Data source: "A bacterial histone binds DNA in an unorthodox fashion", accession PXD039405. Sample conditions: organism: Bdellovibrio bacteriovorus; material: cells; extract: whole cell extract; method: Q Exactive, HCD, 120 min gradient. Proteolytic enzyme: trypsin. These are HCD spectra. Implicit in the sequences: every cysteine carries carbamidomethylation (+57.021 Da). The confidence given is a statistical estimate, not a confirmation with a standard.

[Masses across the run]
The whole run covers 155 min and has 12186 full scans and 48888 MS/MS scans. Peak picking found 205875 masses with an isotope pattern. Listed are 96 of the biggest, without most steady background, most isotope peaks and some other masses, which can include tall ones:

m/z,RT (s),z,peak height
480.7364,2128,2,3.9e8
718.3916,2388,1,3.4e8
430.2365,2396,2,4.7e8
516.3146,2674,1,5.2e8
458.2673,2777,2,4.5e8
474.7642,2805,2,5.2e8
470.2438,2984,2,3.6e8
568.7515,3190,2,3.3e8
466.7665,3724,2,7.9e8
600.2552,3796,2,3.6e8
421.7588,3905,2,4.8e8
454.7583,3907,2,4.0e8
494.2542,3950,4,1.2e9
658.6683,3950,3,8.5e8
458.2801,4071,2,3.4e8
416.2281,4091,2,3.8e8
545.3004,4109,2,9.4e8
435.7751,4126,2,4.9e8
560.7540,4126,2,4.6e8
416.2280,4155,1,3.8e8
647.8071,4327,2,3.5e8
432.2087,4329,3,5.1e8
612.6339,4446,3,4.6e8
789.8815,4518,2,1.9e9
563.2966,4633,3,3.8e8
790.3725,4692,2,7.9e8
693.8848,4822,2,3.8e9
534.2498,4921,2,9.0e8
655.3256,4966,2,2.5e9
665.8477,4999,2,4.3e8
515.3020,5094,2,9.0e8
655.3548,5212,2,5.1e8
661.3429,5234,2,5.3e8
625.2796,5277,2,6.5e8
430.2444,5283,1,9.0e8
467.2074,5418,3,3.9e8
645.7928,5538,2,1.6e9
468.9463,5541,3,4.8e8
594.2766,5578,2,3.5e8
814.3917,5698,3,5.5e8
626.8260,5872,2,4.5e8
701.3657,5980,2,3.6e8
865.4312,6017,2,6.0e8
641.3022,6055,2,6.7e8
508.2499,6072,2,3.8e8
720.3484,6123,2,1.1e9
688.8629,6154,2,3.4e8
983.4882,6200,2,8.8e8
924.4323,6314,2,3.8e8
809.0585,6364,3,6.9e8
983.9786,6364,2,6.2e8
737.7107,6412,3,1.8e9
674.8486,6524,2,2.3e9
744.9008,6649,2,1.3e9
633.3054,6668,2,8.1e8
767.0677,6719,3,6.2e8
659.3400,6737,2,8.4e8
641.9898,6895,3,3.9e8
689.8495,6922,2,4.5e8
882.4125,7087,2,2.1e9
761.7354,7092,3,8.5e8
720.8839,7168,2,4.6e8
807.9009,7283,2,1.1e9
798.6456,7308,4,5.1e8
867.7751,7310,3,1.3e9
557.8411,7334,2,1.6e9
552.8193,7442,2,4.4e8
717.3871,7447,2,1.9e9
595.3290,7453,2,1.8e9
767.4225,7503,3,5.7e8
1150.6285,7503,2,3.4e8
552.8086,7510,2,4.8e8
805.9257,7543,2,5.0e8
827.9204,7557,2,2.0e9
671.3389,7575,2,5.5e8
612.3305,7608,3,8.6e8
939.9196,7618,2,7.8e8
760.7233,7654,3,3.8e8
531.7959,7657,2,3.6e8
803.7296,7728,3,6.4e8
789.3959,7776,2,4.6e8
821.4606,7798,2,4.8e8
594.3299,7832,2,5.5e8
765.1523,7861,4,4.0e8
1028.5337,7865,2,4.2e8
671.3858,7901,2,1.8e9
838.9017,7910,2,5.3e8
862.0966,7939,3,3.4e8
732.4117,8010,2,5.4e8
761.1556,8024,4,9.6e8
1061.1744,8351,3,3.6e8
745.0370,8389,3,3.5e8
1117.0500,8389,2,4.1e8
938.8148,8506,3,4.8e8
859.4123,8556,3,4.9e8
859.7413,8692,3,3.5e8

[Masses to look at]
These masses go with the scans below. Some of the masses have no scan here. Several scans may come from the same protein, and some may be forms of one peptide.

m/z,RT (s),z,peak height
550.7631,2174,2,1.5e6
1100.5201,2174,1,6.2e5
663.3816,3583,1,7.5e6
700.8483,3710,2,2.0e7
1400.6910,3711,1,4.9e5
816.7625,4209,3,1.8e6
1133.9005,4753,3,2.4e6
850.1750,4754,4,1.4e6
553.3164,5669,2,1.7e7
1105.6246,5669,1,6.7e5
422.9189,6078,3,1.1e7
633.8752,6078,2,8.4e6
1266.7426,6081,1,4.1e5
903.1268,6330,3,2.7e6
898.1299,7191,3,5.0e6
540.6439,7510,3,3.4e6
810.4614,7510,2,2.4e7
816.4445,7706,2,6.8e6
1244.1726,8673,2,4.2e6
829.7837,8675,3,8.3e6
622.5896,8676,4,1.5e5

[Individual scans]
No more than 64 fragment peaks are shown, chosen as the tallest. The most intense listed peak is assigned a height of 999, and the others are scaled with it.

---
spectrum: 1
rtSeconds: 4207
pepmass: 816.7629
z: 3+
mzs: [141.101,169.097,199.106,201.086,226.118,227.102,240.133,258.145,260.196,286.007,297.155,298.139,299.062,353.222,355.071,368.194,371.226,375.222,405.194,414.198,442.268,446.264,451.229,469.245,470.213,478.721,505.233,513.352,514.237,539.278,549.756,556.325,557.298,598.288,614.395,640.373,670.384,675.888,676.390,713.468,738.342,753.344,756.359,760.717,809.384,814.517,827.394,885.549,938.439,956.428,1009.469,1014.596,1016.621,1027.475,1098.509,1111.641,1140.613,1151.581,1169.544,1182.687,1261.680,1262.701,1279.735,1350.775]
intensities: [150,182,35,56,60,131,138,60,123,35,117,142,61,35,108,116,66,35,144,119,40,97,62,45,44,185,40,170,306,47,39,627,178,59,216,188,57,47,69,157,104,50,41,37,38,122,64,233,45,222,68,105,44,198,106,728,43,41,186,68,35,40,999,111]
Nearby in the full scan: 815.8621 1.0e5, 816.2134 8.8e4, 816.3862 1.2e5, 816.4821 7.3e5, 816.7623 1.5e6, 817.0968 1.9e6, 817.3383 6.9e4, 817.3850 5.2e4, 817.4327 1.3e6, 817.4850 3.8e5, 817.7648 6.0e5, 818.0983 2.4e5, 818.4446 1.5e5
Marked peaks: 513.352 -> y4, 614.395 -> y5 +T, 713.468 -> y6 +V, 814.517 -> y7 +T, 885.549 -> y8 +A, 1014.596 -> y9 +E, 1111.641 -> y10 +P, 556.325 -> y10++, 1182.687 -> y11 +A, 1279.735 -> y12 +P, 640.373 -> y12++, 1350.775 -> y13 +A, 675.888 -> y13++, 1140.613 -> y24++, 169.097 -> b2 +PA, 226.118 -> b3 +G, 297.155 -> b4 +A, 368.194 -> b5 +A, 469.245 -> b6 +T, 598.288 -> b7 +E, 756.359 -> b9 +GT, 827.394 -> b10 +A, 956.428 -> b11 +E, 1027.475 -> b12 +A, 1098.509 -> b13 +A, 1169.544 -> b14 +A, 1151.581 -> b25++, 1262.701 -> y12-NH3, 451.229 -> b6-H2O, 738.342 -> b9-H2O, 809.384 -> b10-H2O, 938.439 -> b11-H2O, 1009.469 -> b12-H2O, 141.101 -> a2, 199.106 -> int TP, 201.086 -> int AE, 227.102 -> int PE, 240.133 -> int AAP, 298.139 -> int APE, 676.390 -> y13++ isotope
Peptide matches:
1. PAGAATEGTAEAAAPAPEATVTPIRK: firm
Protein: Transcriptional regulator (Bd3830, Q6MGU1)

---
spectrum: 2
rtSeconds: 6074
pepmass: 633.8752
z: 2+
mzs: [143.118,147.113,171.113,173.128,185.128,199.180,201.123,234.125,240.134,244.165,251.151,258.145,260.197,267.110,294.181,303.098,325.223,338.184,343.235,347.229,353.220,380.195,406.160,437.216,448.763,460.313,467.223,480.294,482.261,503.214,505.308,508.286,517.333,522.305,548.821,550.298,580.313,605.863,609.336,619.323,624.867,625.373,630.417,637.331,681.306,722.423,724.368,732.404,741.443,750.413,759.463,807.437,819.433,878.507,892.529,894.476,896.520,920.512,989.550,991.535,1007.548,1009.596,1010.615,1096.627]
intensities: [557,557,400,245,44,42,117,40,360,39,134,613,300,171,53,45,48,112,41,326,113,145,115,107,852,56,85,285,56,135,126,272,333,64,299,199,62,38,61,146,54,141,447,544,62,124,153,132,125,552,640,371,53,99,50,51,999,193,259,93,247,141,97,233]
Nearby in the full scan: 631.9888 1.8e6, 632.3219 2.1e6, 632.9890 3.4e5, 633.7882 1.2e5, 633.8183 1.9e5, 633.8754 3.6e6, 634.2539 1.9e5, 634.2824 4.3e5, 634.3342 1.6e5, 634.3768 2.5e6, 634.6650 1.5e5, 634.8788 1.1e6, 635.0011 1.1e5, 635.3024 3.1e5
Marked peaks: 147.113 -> y1 +K, 260.197 -> y2 +L, 347.229 -> y3 +S, 460.313 -> y4 +L, 517.333 -> y5 +G, 630.417 -> y6 +I, 759.463 -> y7 +E, 896.520 -> y8 +H, 448.763 -> y8++, 1009.596 -> y9 +L, 505.308 -> y9++, 1096.627 -> y10 +S, 548.821 -> y10++, 171.113 -> b2 +GL, 258.145 -> b3 +S, 508.286 -> b5 +LH, 637.331 -> b6 +E, 750.413 -> b7 +I, 807.437 -> b8 +G, 920.512 -> b9 +L, 1007.548 -> b10 +S, 741.443 -> y7-H2O, 878.507 -> y8-H2O, 240.134 -> b3-H2O, 353.220 -> b4-H2O, 619.323 -> b6-H2O, 732.404 -> b7-H2O, 989.550 -> b10-H2O, 143.118 -> a2, 480.294 -> a5, 609.336 -> a6, 722.423 -> a7, 892.529 -> a9, 624.867 -> p-H2O++, 173.128 -> int LS-CO, 201.123 -> int LS, 251.151 -> int LH, 267.110 -> int HE, 338.184 -> int SLH, 380.195 -> int LHE, 437.216 -> int HEIG, 467.223 -> int SLHE
Peptide matches:
1. GLSLHEIGLSLK: firm
Protein: Transcriptional regulator (Bd3830, Q6MGU1)

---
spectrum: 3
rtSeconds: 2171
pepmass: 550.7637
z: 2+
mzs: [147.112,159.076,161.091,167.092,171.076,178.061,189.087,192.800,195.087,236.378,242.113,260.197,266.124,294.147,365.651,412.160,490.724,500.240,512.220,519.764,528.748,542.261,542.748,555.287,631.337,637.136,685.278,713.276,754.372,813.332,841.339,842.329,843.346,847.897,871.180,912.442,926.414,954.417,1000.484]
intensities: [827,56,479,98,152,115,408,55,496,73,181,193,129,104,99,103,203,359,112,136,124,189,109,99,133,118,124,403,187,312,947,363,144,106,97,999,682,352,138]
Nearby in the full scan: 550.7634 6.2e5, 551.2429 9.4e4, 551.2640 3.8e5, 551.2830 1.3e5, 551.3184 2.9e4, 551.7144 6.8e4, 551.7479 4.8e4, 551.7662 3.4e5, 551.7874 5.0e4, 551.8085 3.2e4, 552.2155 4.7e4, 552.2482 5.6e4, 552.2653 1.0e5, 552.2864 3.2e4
Marked peaks: 147.112 -> y1 +K, 260.197 -> y2 +I, 754.372 -> y7, 912.442 -> y9 +AS, 500.240 -> y10++ +S, 189.087 -> b2 +TS, 713.276 -> b8, 841.339 -> b9 +Q, 954.417 -> b10 +I, 171.076 -> b2-H2O, 242.113 -> b3-H2O, 161.091 -> a2, 685.278 -> a8, 813.332 -> a9, 159.076 -> int SA
Peptide matches:
1. TSASSGAEQIK with a sodium ion in place of a proton (+21.982 Da) (unlocalised): good
Protein: Putative pilus assembly transmembrane protein (PilQ, Q6MRH2)

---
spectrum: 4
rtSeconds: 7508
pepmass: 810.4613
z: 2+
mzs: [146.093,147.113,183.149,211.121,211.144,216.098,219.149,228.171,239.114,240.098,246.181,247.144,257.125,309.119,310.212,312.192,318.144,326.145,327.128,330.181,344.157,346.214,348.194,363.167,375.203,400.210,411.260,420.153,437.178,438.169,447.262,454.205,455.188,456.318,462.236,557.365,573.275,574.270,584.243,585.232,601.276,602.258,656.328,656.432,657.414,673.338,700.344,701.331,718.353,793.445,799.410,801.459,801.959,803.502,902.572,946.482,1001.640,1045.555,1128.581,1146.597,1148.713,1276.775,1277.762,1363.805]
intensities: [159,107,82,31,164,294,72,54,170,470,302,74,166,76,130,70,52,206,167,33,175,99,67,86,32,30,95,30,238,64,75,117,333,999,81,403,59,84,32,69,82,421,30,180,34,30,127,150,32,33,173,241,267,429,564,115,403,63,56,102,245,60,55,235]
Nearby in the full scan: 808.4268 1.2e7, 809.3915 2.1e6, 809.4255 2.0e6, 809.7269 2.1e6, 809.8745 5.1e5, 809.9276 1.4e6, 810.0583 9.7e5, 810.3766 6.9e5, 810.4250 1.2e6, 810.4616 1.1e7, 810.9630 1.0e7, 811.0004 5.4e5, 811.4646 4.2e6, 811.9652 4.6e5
Marked peaks: 147.113 -> y1 +K, 246.181 -> y2 +V, 456.318 -> y4 +PI, 557.365 -> y5 +T, 656.432 -> y6 +V, 803.502 -> y7 +F, 902.572 -> y8 +V, 1001.640 -> y9 +V, 1148.713 -> y10 +F, 1276.775 -> y11 +Q, 1363.805 -> y12 +S, 257.125 -> b2 +QQ, 344.157 -> b3 +S, 718.353 -> b6 +QFV, 228.171 -> y2-H2O, 239.114 -> b2-H2O, 240.098 -> b2-NH3, 326.145 -> b3-H2O, 327.128 -> b3-NH3, 454.205 -> b4-H2O, 455.188 -> b4-NH3, 601.276 -> b5-H2O, 602.258 -> b5-NH3, 700.344 -> b6-H2O, 701.331 -> b6-NH3, 799.410 -> b7-H2O, 946.482 -> b8-H2O, 1045.555 -> b9-H2O, 1146.597 -> b10-H2O, 801.459 -> p-H2O++, 183.149 -> int PI-CO, 211.144 -> int PI, 216.098 -> int QS, 219.149 -> int FV-CO, 247.144 -> int FV, 310.212 -> int PIV, 312.192 -> int TPI, 330.181 -> int FVT-H2O, 346.214 -> int FVV, 348.194 -> int FVT, 363.167 -> int SQF, 375.203 -> int QFV, 411.260 -> int VTPI, 447.262 -> int VFVT, 462.236 -> int SQFV, 801.959 -> p-H2O++ isotope
Peptide matches:
1. QQSQFVVFVTPIVK: firm
Protein: Putative pilus assembly transmembrane protein (PilQ, Q6MRH2)

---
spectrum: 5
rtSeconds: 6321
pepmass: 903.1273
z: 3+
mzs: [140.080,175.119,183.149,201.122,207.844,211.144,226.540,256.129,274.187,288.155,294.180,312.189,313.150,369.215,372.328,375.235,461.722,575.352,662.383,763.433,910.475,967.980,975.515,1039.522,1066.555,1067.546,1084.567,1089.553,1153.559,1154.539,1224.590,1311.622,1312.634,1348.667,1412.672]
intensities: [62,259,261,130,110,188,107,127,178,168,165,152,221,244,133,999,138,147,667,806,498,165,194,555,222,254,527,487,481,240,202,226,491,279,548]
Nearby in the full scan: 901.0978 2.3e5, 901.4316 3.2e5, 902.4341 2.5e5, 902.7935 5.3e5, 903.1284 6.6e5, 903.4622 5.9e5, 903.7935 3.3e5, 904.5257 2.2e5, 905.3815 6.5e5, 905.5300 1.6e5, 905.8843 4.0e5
Marked peaks: 175.119 -> y1 +R, 274.187 -> y2 +V, 375.235 -> y3 +T, 575.352 -> y5 +TV, 662.383 -> y6 +S, 763.433 -> y7 +T, 910.475 -> y8 +M[+15.9949], 1153.559 -> y10 +NE, 1224.590 -> y11 +A, 1311.622 -> y12 +S, 1412.672 -> y13 +T, 967.980 -> y19++, 1084.567 -> b12, 975.515 -> y9-CH4SO, 1089.553 -> y10-CH4SO, 1348.667 -> y13-CH4SO, 256.129 -> b3-H2O, 369.215 -> b4-H2O, 1066.555 -> b12-H2O, 1067.546 -> b12-NH3, 183.149 -> int PI-CO, 201.122 -> int SL, 211.144 -> int PI, 288.155 -> int SSL, 313.150 -> int NTP, 1312.634 -> y12 isotope
Peptide matches:
1. VSSLLGNTPSGAPITSANEM[+15.9949]TSTVTVR at M+1: firm
Protein: Putative pilus assembly transmembrane protein (PilQ, Q6MRH2)

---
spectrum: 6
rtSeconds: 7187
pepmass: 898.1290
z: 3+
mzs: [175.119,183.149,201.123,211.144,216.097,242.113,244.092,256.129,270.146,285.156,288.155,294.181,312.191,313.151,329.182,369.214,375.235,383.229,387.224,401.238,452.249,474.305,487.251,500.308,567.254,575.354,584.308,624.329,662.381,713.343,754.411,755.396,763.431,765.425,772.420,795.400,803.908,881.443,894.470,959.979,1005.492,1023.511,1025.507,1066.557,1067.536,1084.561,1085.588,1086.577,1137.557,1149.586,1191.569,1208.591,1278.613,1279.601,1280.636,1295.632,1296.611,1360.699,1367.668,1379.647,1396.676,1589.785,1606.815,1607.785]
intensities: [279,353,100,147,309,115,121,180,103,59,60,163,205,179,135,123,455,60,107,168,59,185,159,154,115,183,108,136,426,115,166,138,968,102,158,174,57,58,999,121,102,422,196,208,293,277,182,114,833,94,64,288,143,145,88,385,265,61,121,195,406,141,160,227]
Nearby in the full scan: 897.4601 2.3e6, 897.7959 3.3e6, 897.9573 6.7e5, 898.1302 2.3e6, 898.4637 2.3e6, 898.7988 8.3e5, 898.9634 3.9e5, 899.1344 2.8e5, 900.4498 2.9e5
Marked peaks: 175.119 -> y1 +R, 375.235 -> y3 +TV, 474.305 -> y4 +V, 575.354 -> y5 +T, 662.381 -> y6 +S, 763.431 -> y7 +T, 894.470 -> y8 +M, 1023.511 -> y9 +E, 1137.557 -> y10 +N, 1208.591 -> y11 +A, 1295.632 -> y12 +S, 1396.676 -> y13 +T, 1606.815 -> y15 +PI, 803.908 -> y15++, 959.979 -> y19++, 1067.536 -> y21++ +NT, 387.224 -> b4, 500.308 -> b5 +L, 772.420 -> b8 +GNT, 1084.561 -> b12, 1191.569 -> y11-NH3, 1379.647 -> y13-NH3, 1589.785 -> y15-NH3, 795.400 -> y15-NH3++, 256.129 -> b3-H2O, 369.214 -> b4-H2O, 754.411 -> b8-H2O, 1066.557 -> b12-H2O, 183.149 -> int PI-CO, 201.123 -> int SL, 211.144 -> int PI, 216.097 -> int NT, 242.113 -> int PSG, 244.092 -> int NE, 270.146 -> int SSL-H2O, 285.156 -> int LGN, 288.155 -> int SSL, 294.181 -> int PIT-H2O, 312.191 -> int PIT, 313.151 -> int NTP, 383.229 -> int APIT, 401.238 -> int SSLL, 584.308 -> int PITSAN
Peptide matches:
1. VSSLLGNTPSGAPITSANEMTSTVTVR at M+2: firm
Protein: Putative pilus assembly transmembrane protein (PilQ, Q6MRH2)

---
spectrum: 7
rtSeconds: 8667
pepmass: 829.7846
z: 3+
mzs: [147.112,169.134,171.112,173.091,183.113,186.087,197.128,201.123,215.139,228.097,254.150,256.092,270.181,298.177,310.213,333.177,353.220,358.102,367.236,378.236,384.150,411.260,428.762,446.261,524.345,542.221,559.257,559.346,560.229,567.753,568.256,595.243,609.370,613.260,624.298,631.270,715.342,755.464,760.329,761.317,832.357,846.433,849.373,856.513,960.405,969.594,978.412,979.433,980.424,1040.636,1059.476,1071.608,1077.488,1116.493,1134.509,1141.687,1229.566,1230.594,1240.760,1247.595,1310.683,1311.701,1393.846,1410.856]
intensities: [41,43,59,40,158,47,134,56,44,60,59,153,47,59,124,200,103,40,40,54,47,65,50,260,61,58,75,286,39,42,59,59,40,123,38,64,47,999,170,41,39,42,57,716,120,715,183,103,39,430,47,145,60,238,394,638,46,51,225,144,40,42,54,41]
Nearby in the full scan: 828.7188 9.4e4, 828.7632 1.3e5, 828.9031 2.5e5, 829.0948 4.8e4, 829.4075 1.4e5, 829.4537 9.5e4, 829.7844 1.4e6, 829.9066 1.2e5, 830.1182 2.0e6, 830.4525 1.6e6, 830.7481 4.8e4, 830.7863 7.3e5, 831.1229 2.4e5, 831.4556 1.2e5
Marked peaks: 147.112 -> y1 +K, 333.177 -> y3 +GE, 446.261 -> y4 +L, 559.346 -> y5 +L, 755.464 -> y7 +PV, 378.236 -> y7++, 856.513 -> y8 +T, 428.762 -> y8++, 969.594 -> y9 +I, 1040.636 -> y10 +A, 1141.687 -> y11 +T, 1240.760 -> y12 +V, 1410.856 -> y14 +GI, 560.229 -> b6, 631.270 -> b7 +A, 849.373 -> b9 +FA, 978.412 -> b10 +E, 1077.488 -> b11 +V, 1134.509 -> b12 +G, 1247.595 -> b13 +I, 1393.846 -> y14-NH3, 256.092 -> b3-H2O, 384.150 -> b4-H2O, 542.221 -> b6-H2O, 613.260 -> b7-H2O, 760.329 -> b8-H2O, 761.317 -> b8-NH3, 832.357 -> b9-NH3, 960.405 -> b10-H2O, 1059.476 -> b11-H2O, 1116.493 -> b12-H2O, 1229.566 -> b13-H2O, 169.134 -> int PV-CO, 171.112 -> int GI, 173.091 -> int TA, 183.113 -> int VT-H2O, 186.087 -> int QG, 197.128 -> int PV, 201.123 -> int VT, 215.139 -> int IT, 270.181 -> int VGI, 298.177 -> int TPV, 310.213 -> int PVL, 411.260 -> int ITPV
Peptide matches:
1. DGTQGTAFAEVGIVTAITPVLLGEK: firm
Protein: Putative pilus assembly transmembrane protein (PilQ, Q6MRH2)

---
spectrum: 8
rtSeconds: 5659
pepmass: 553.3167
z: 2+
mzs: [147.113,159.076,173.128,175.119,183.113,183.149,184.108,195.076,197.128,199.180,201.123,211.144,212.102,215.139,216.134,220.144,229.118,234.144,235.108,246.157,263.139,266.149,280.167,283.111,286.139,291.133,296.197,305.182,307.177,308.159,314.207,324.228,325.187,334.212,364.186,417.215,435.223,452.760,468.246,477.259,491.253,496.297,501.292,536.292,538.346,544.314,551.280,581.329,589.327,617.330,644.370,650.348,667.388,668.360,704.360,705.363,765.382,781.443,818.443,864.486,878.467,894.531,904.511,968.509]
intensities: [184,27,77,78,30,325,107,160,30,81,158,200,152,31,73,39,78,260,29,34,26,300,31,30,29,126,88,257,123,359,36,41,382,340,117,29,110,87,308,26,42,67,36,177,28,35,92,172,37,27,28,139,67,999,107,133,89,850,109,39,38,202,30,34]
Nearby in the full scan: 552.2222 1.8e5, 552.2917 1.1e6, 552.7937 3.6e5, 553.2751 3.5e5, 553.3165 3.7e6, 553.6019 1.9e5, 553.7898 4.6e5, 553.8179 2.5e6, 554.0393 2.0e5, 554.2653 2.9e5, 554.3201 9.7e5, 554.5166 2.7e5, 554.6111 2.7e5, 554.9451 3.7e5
Marked peaks: 147.113 -> y1 +K, 234.144 -> y2 +S, 305.182 -> y3 +A, 468.246 -> y4 +Y, 581.329 -> y5 +L, 668.360 -> y6 +S, 781.443 -> y7 +I, 894.531 -> y8 +I, 496.297 -> y9++ +P, 212.102 -> b2 +NP, 325.187 -> b3 +I, 216.134 -> y2-H2O, 650.348 -> y6-H2O, 195.076 -> b2-NH3, 307.177 -> b3-H2O, 308.159 -> b3-NH3, 184.108 -> a2, 544.314 -> p-H2O++, 159.076 -> int AS, 173.128 -> int IS-CO, 183.113 -> int IS-H2O, 183.149 -> int PI-CO, 201.123 -> int IS, 211.144 -> int PI, 235.108 -> int YA, 296.197 -> int IIS-H2O, 314.207 -> int IIS, 324.228 -> int PII, 364.186 -> int SLY, 435.223 -> int SLYA
Peptide matches:
1. NPIISLYASK: firm
Protein: Putative pilus assembly transmembrane protein (PilQ, Q6MRH2)

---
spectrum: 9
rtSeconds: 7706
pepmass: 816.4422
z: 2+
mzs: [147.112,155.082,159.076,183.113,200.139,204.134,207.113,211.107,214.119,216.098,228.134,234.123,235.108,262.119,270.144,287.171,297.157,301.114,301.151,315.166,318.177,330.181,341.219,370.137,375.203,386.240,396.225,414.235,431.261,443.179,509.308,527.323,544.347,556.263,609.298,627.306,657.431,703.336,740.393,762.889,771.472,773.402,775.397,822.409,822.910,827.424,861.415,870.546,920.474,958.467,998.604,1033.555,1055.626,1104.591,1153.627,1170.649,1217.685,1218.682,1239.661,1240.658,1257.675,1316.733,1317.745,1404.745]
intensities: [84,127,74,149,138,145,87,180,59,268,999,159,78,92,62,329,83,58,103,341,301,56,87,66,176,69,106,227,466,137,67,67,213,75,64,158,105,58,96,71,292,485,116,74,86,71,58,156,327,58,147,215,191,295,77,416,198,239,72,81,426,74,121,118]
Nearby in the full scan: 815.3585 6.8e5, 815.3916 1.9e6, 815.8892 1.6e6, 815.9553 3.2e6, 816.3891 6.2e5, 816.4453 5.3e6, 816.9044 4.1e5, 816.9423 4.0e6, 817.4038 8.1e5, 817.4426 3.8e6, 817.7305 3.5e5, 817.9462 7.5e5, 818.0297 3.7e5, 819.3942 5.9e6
Marked peaks: 147.112 -> y1 +K, 204.134 -> y2 +G, 318.177 -> y3 +N, 431.261 -> y4 +L, 544.347 -> y5 +I, 657.431 -> y6 +L, 771.472 -> y7 +N, 870.546 -> y8 +V, 998.604 -> y10 +GA, 1055.626 -> y11 +G, 1170.649 -> y12 +N[+0.9840], 1257.675 -> y13 +S, 1404.745 -> y14 +F, 228.134 -> b2 +IN, 375.203 -> b3 +F, 861.415 -> b9, 301.151 -> y3-NH3, 414.235 -> y4-NH3, 527.323 -> y5-NH3, 1153.627 -> y12-NH3, 1239.661 -> y13-H2O, 1240.658 -> y13-NH3, 211.107 -> b2-NH3, 200.139 -> a2, 207.113 -> int FS-CO, 214.119 -> int VN, 234.123 -> int NF-CO, 235.108 -> int FS, 262.119 -> int NF, 301.114 -> int N[+0.9840]GGA, 341.219 -> int NLI
Peptide matches:
1. INFSN[+0.9840]GGAVNLILNGK: firm
Protein: Transcriptional regulator (Bd3830, Q6MGU1)

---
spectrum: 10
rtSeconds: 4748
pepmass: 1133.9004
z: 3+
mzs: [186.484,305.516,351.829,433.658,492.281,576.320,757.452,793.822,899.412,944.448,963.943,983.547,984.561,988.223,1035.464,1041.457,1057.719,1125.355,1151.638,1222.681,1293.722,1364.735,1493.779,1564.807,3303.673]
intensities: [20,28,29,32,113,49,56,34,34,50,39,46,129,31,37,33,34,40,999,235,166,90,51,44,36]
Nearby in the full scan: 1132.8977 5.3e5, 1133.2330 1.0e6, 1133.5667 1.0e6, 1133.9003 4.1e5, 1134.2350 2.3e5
Marked peaks: 757.452 -> y7, 983.547 -> y9 +PE, 492.281 -> y9++, 1151.638 -> y11 +PA, 576.320 -> y11++, 1222.681 -> y12 +A, 1293.722 -> y13 +A, 1364.735 -> y14 +A, 1493.779 -> y15 +E, 1564.807 -> y16 +A
Peptide matches:
1. AAGTTTESETKPAGAATEGTAEAAAPAPEATVTPIR at M+3: tentative
Protein: Transcriptional regulator (Bd3830, Q6MGU1), if the peptide is right

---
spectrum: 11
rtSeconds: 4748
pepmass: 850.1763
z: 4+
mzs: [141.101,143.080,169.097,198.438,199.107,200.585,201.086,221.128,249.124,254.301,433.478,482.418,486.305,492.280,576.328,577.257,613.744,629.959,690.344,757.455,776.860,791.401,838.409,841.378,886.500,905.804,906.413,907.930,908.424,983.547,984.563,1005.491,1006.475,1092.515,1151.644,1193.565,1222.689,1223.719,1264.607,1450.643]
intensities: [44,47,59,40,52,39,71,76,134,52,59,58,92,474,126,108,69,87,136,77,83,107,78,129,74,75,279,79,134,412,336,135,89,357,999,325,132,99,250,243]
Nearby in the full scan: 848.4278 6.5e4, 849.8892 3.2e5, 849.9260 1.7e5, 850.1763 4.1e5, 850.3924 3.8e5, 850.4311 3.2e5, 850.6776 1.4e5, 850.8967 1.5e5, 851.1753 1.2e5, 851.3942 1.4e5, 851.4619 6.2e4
Marked peaks: 486.305 -> y4, 757.455 -> y7 +ATV, 886.500 -> y8 +E, 983.547 -> y9 +P, 492.280 -> y9++, 1151.644 -> y11 +PA, 576.328 -> y11++, 1222.689 -> y12 +A, 143.080 -> b2 +AA, 907.930 -> b20-H2O++, 908.424 -> b20-NH3++, 141.101 -> int PA-CO, 169.097 -> int PA, 199.107 -> int TP, 201.086 -> int AE
Peptide matches:
1. AAGTTTESETKPAGAATEGTAEAAAPAPEATVTPIR at M+1: tentative
Protein: Transcriptional regulator (Bd3830, Q6MGU1), if the peptide is right

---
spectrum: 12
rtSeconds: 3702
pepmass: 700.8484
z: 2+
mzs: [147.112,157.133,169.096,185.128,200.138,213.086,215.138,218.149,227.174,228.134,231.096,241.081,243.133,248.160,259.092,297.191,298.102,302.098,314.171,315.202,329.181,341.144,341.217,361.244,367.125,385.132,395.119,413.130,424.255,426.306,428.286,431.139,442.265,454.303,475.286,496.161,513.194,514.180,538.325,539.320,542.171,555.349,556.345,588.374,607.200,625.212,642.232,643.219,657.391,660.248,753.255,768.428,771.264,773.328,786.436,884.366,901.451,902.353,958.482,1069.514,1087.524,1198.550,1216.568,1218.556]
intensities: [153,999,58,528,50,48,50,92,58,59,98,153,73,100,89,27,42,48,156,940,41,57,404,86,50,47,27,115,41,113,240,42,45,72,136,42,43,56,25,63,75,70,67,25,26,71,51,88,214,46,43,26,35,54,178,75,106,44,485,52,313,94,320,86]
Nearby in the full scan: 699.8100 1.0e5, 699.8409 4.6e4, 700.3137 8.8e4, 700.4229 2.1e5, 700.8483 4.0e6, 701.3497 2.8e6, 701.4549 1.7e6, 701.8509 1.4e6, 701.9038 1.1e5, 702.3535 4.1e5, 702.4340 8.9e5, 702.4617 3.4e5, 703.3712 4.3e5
Marked peaks: 147.112 -> y1 +K, 218.149 -> y2 +A, 315.202 -> y3 +P, 428.286 -> y4 +L, 556.345 -> y5 +Q, 657.391 -> y6 +T, 786.436 -> y7 +E, 958.482 -> y9 +GD, 1087.524 -> y10 +E, 1216.568 -> y11 +E, 185.128 -> b2 +AI, 314.171 -> b3 +E, 200.138 -> y2-H2O, 297.191 -> y3-H2O, 539.320 -> y5-NH3, 768.428 -> y7-H2O, 1069.514 -> y10-H2O, 1198.550 -> y11-H2O, 157.133 -> a2, 169.096 -> int PA, 213.086 -> int ET-H2O, 215.138 -> int IE-CO, 231.096 -> int ET, 241.081 -> int EE-H2O, 243.133 -> int IE, 259.092 -> int EE, 302.098 -> int EGD, 431.139 -> int EEGD
Peptide matches:
1. AIEEGDETQLPAK: firm
Protein: Transcriptional regulator (Bd3830, Q6MGU1)

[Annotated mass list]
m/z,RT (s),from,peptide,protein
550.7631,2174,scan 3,TSASSGAEQIK with a sodium ion in place of a proton (+21.982 Da) (unlocalised),PilQ
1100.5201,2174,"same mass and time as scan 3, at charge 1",TSASSGAEQIK + a sodium ion in place of a proton (+21.982 Da) (site open),PilQ
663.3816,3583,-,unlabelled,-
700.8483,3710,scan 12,AIEEGDETQLPAK,Transcriptional regulator (Q6MGU1)
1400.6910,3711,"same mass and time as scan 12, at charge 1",AIEEGDETQLPAK,Transcriptional regulator (Q6MGU1)
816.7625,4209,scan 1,PAGAATEGTAEAAAPAPEATVTPIRK,Transcriptional regulator (Q6MGU1)
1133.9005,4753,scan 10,AAGTTTESETKPAGAATEGTAEAAAPAPEATVTPIR at M+3 (uncertain),"Transcriptional regulator (Q6MGU1), if the peptide is right"
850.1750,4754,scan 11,AAGTTTESETKPAGAATEGTAEAAAPAPEATVTPIR at M+1 (uncertain),"Transcriptional regulator (Q6MGU1), if the peptide is right"
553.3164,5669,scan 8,NPIISLYASK,PilQ
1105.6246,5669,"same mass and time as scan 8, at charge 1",NPIISLYASK,PilQ
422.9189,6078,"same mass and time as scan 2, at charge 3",GLSLHEIGLSLK,Transcriptional regulator (Q6MGU1)
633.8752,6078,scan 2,GLSLHEIGLSLK,Transcriptional regulator (Q6MGU1)
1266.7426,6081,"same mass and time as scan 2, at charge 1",GLSLHEIGLSLK,Transcriptional regulator (Q6MGU1)
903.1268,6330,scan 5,VSSLLGNTPSGAPITSANEM[+15.9949]TSTVTVR at M+1,PilQ
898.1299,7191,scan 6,VSSLLGNTPSGAPITSANEMTSTVTVR at M+2,PilQ
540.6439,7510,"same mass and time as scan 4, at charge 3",QQSQFVVFVTPIVK,PilQ
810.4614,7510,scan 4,QQSQFVVFVTPIVK,PilQ
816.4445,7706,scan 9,INFSN[+0.9840]GGAVNLILNGK,Transcriptional regulator (Q6MGU1)
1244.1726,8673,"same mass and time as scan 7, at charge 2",DGTQGTAFAEVGIVTAITPVLLGEK,PilQ
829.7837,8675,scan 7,DGTQGTAFAEVGIVTAITPVLLGEK,PilQ
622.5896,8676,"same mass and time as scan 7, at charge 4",DGTQGTAFAEVGIVTAITPVLLGEK,PilQ

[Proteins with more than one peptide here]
- Scans 1, 2, 9 and 12: 4 peptides of Transcriptional regulator (Bd3830, Q6MGU1). These scans cover residues 16-27, 35-47, 104-129 and 343-358 of its 374 residues. Scans 10 and 11 may belong here too.
- Scans 3, 4, 5, 6, 7 and 8: 5 peptides of Putative pilus assembly transmembrane protein (PilQ, Q6MRH2). These scans cover residues 375-399, 411-437, 464-473 and 478-502 of its 509 residues.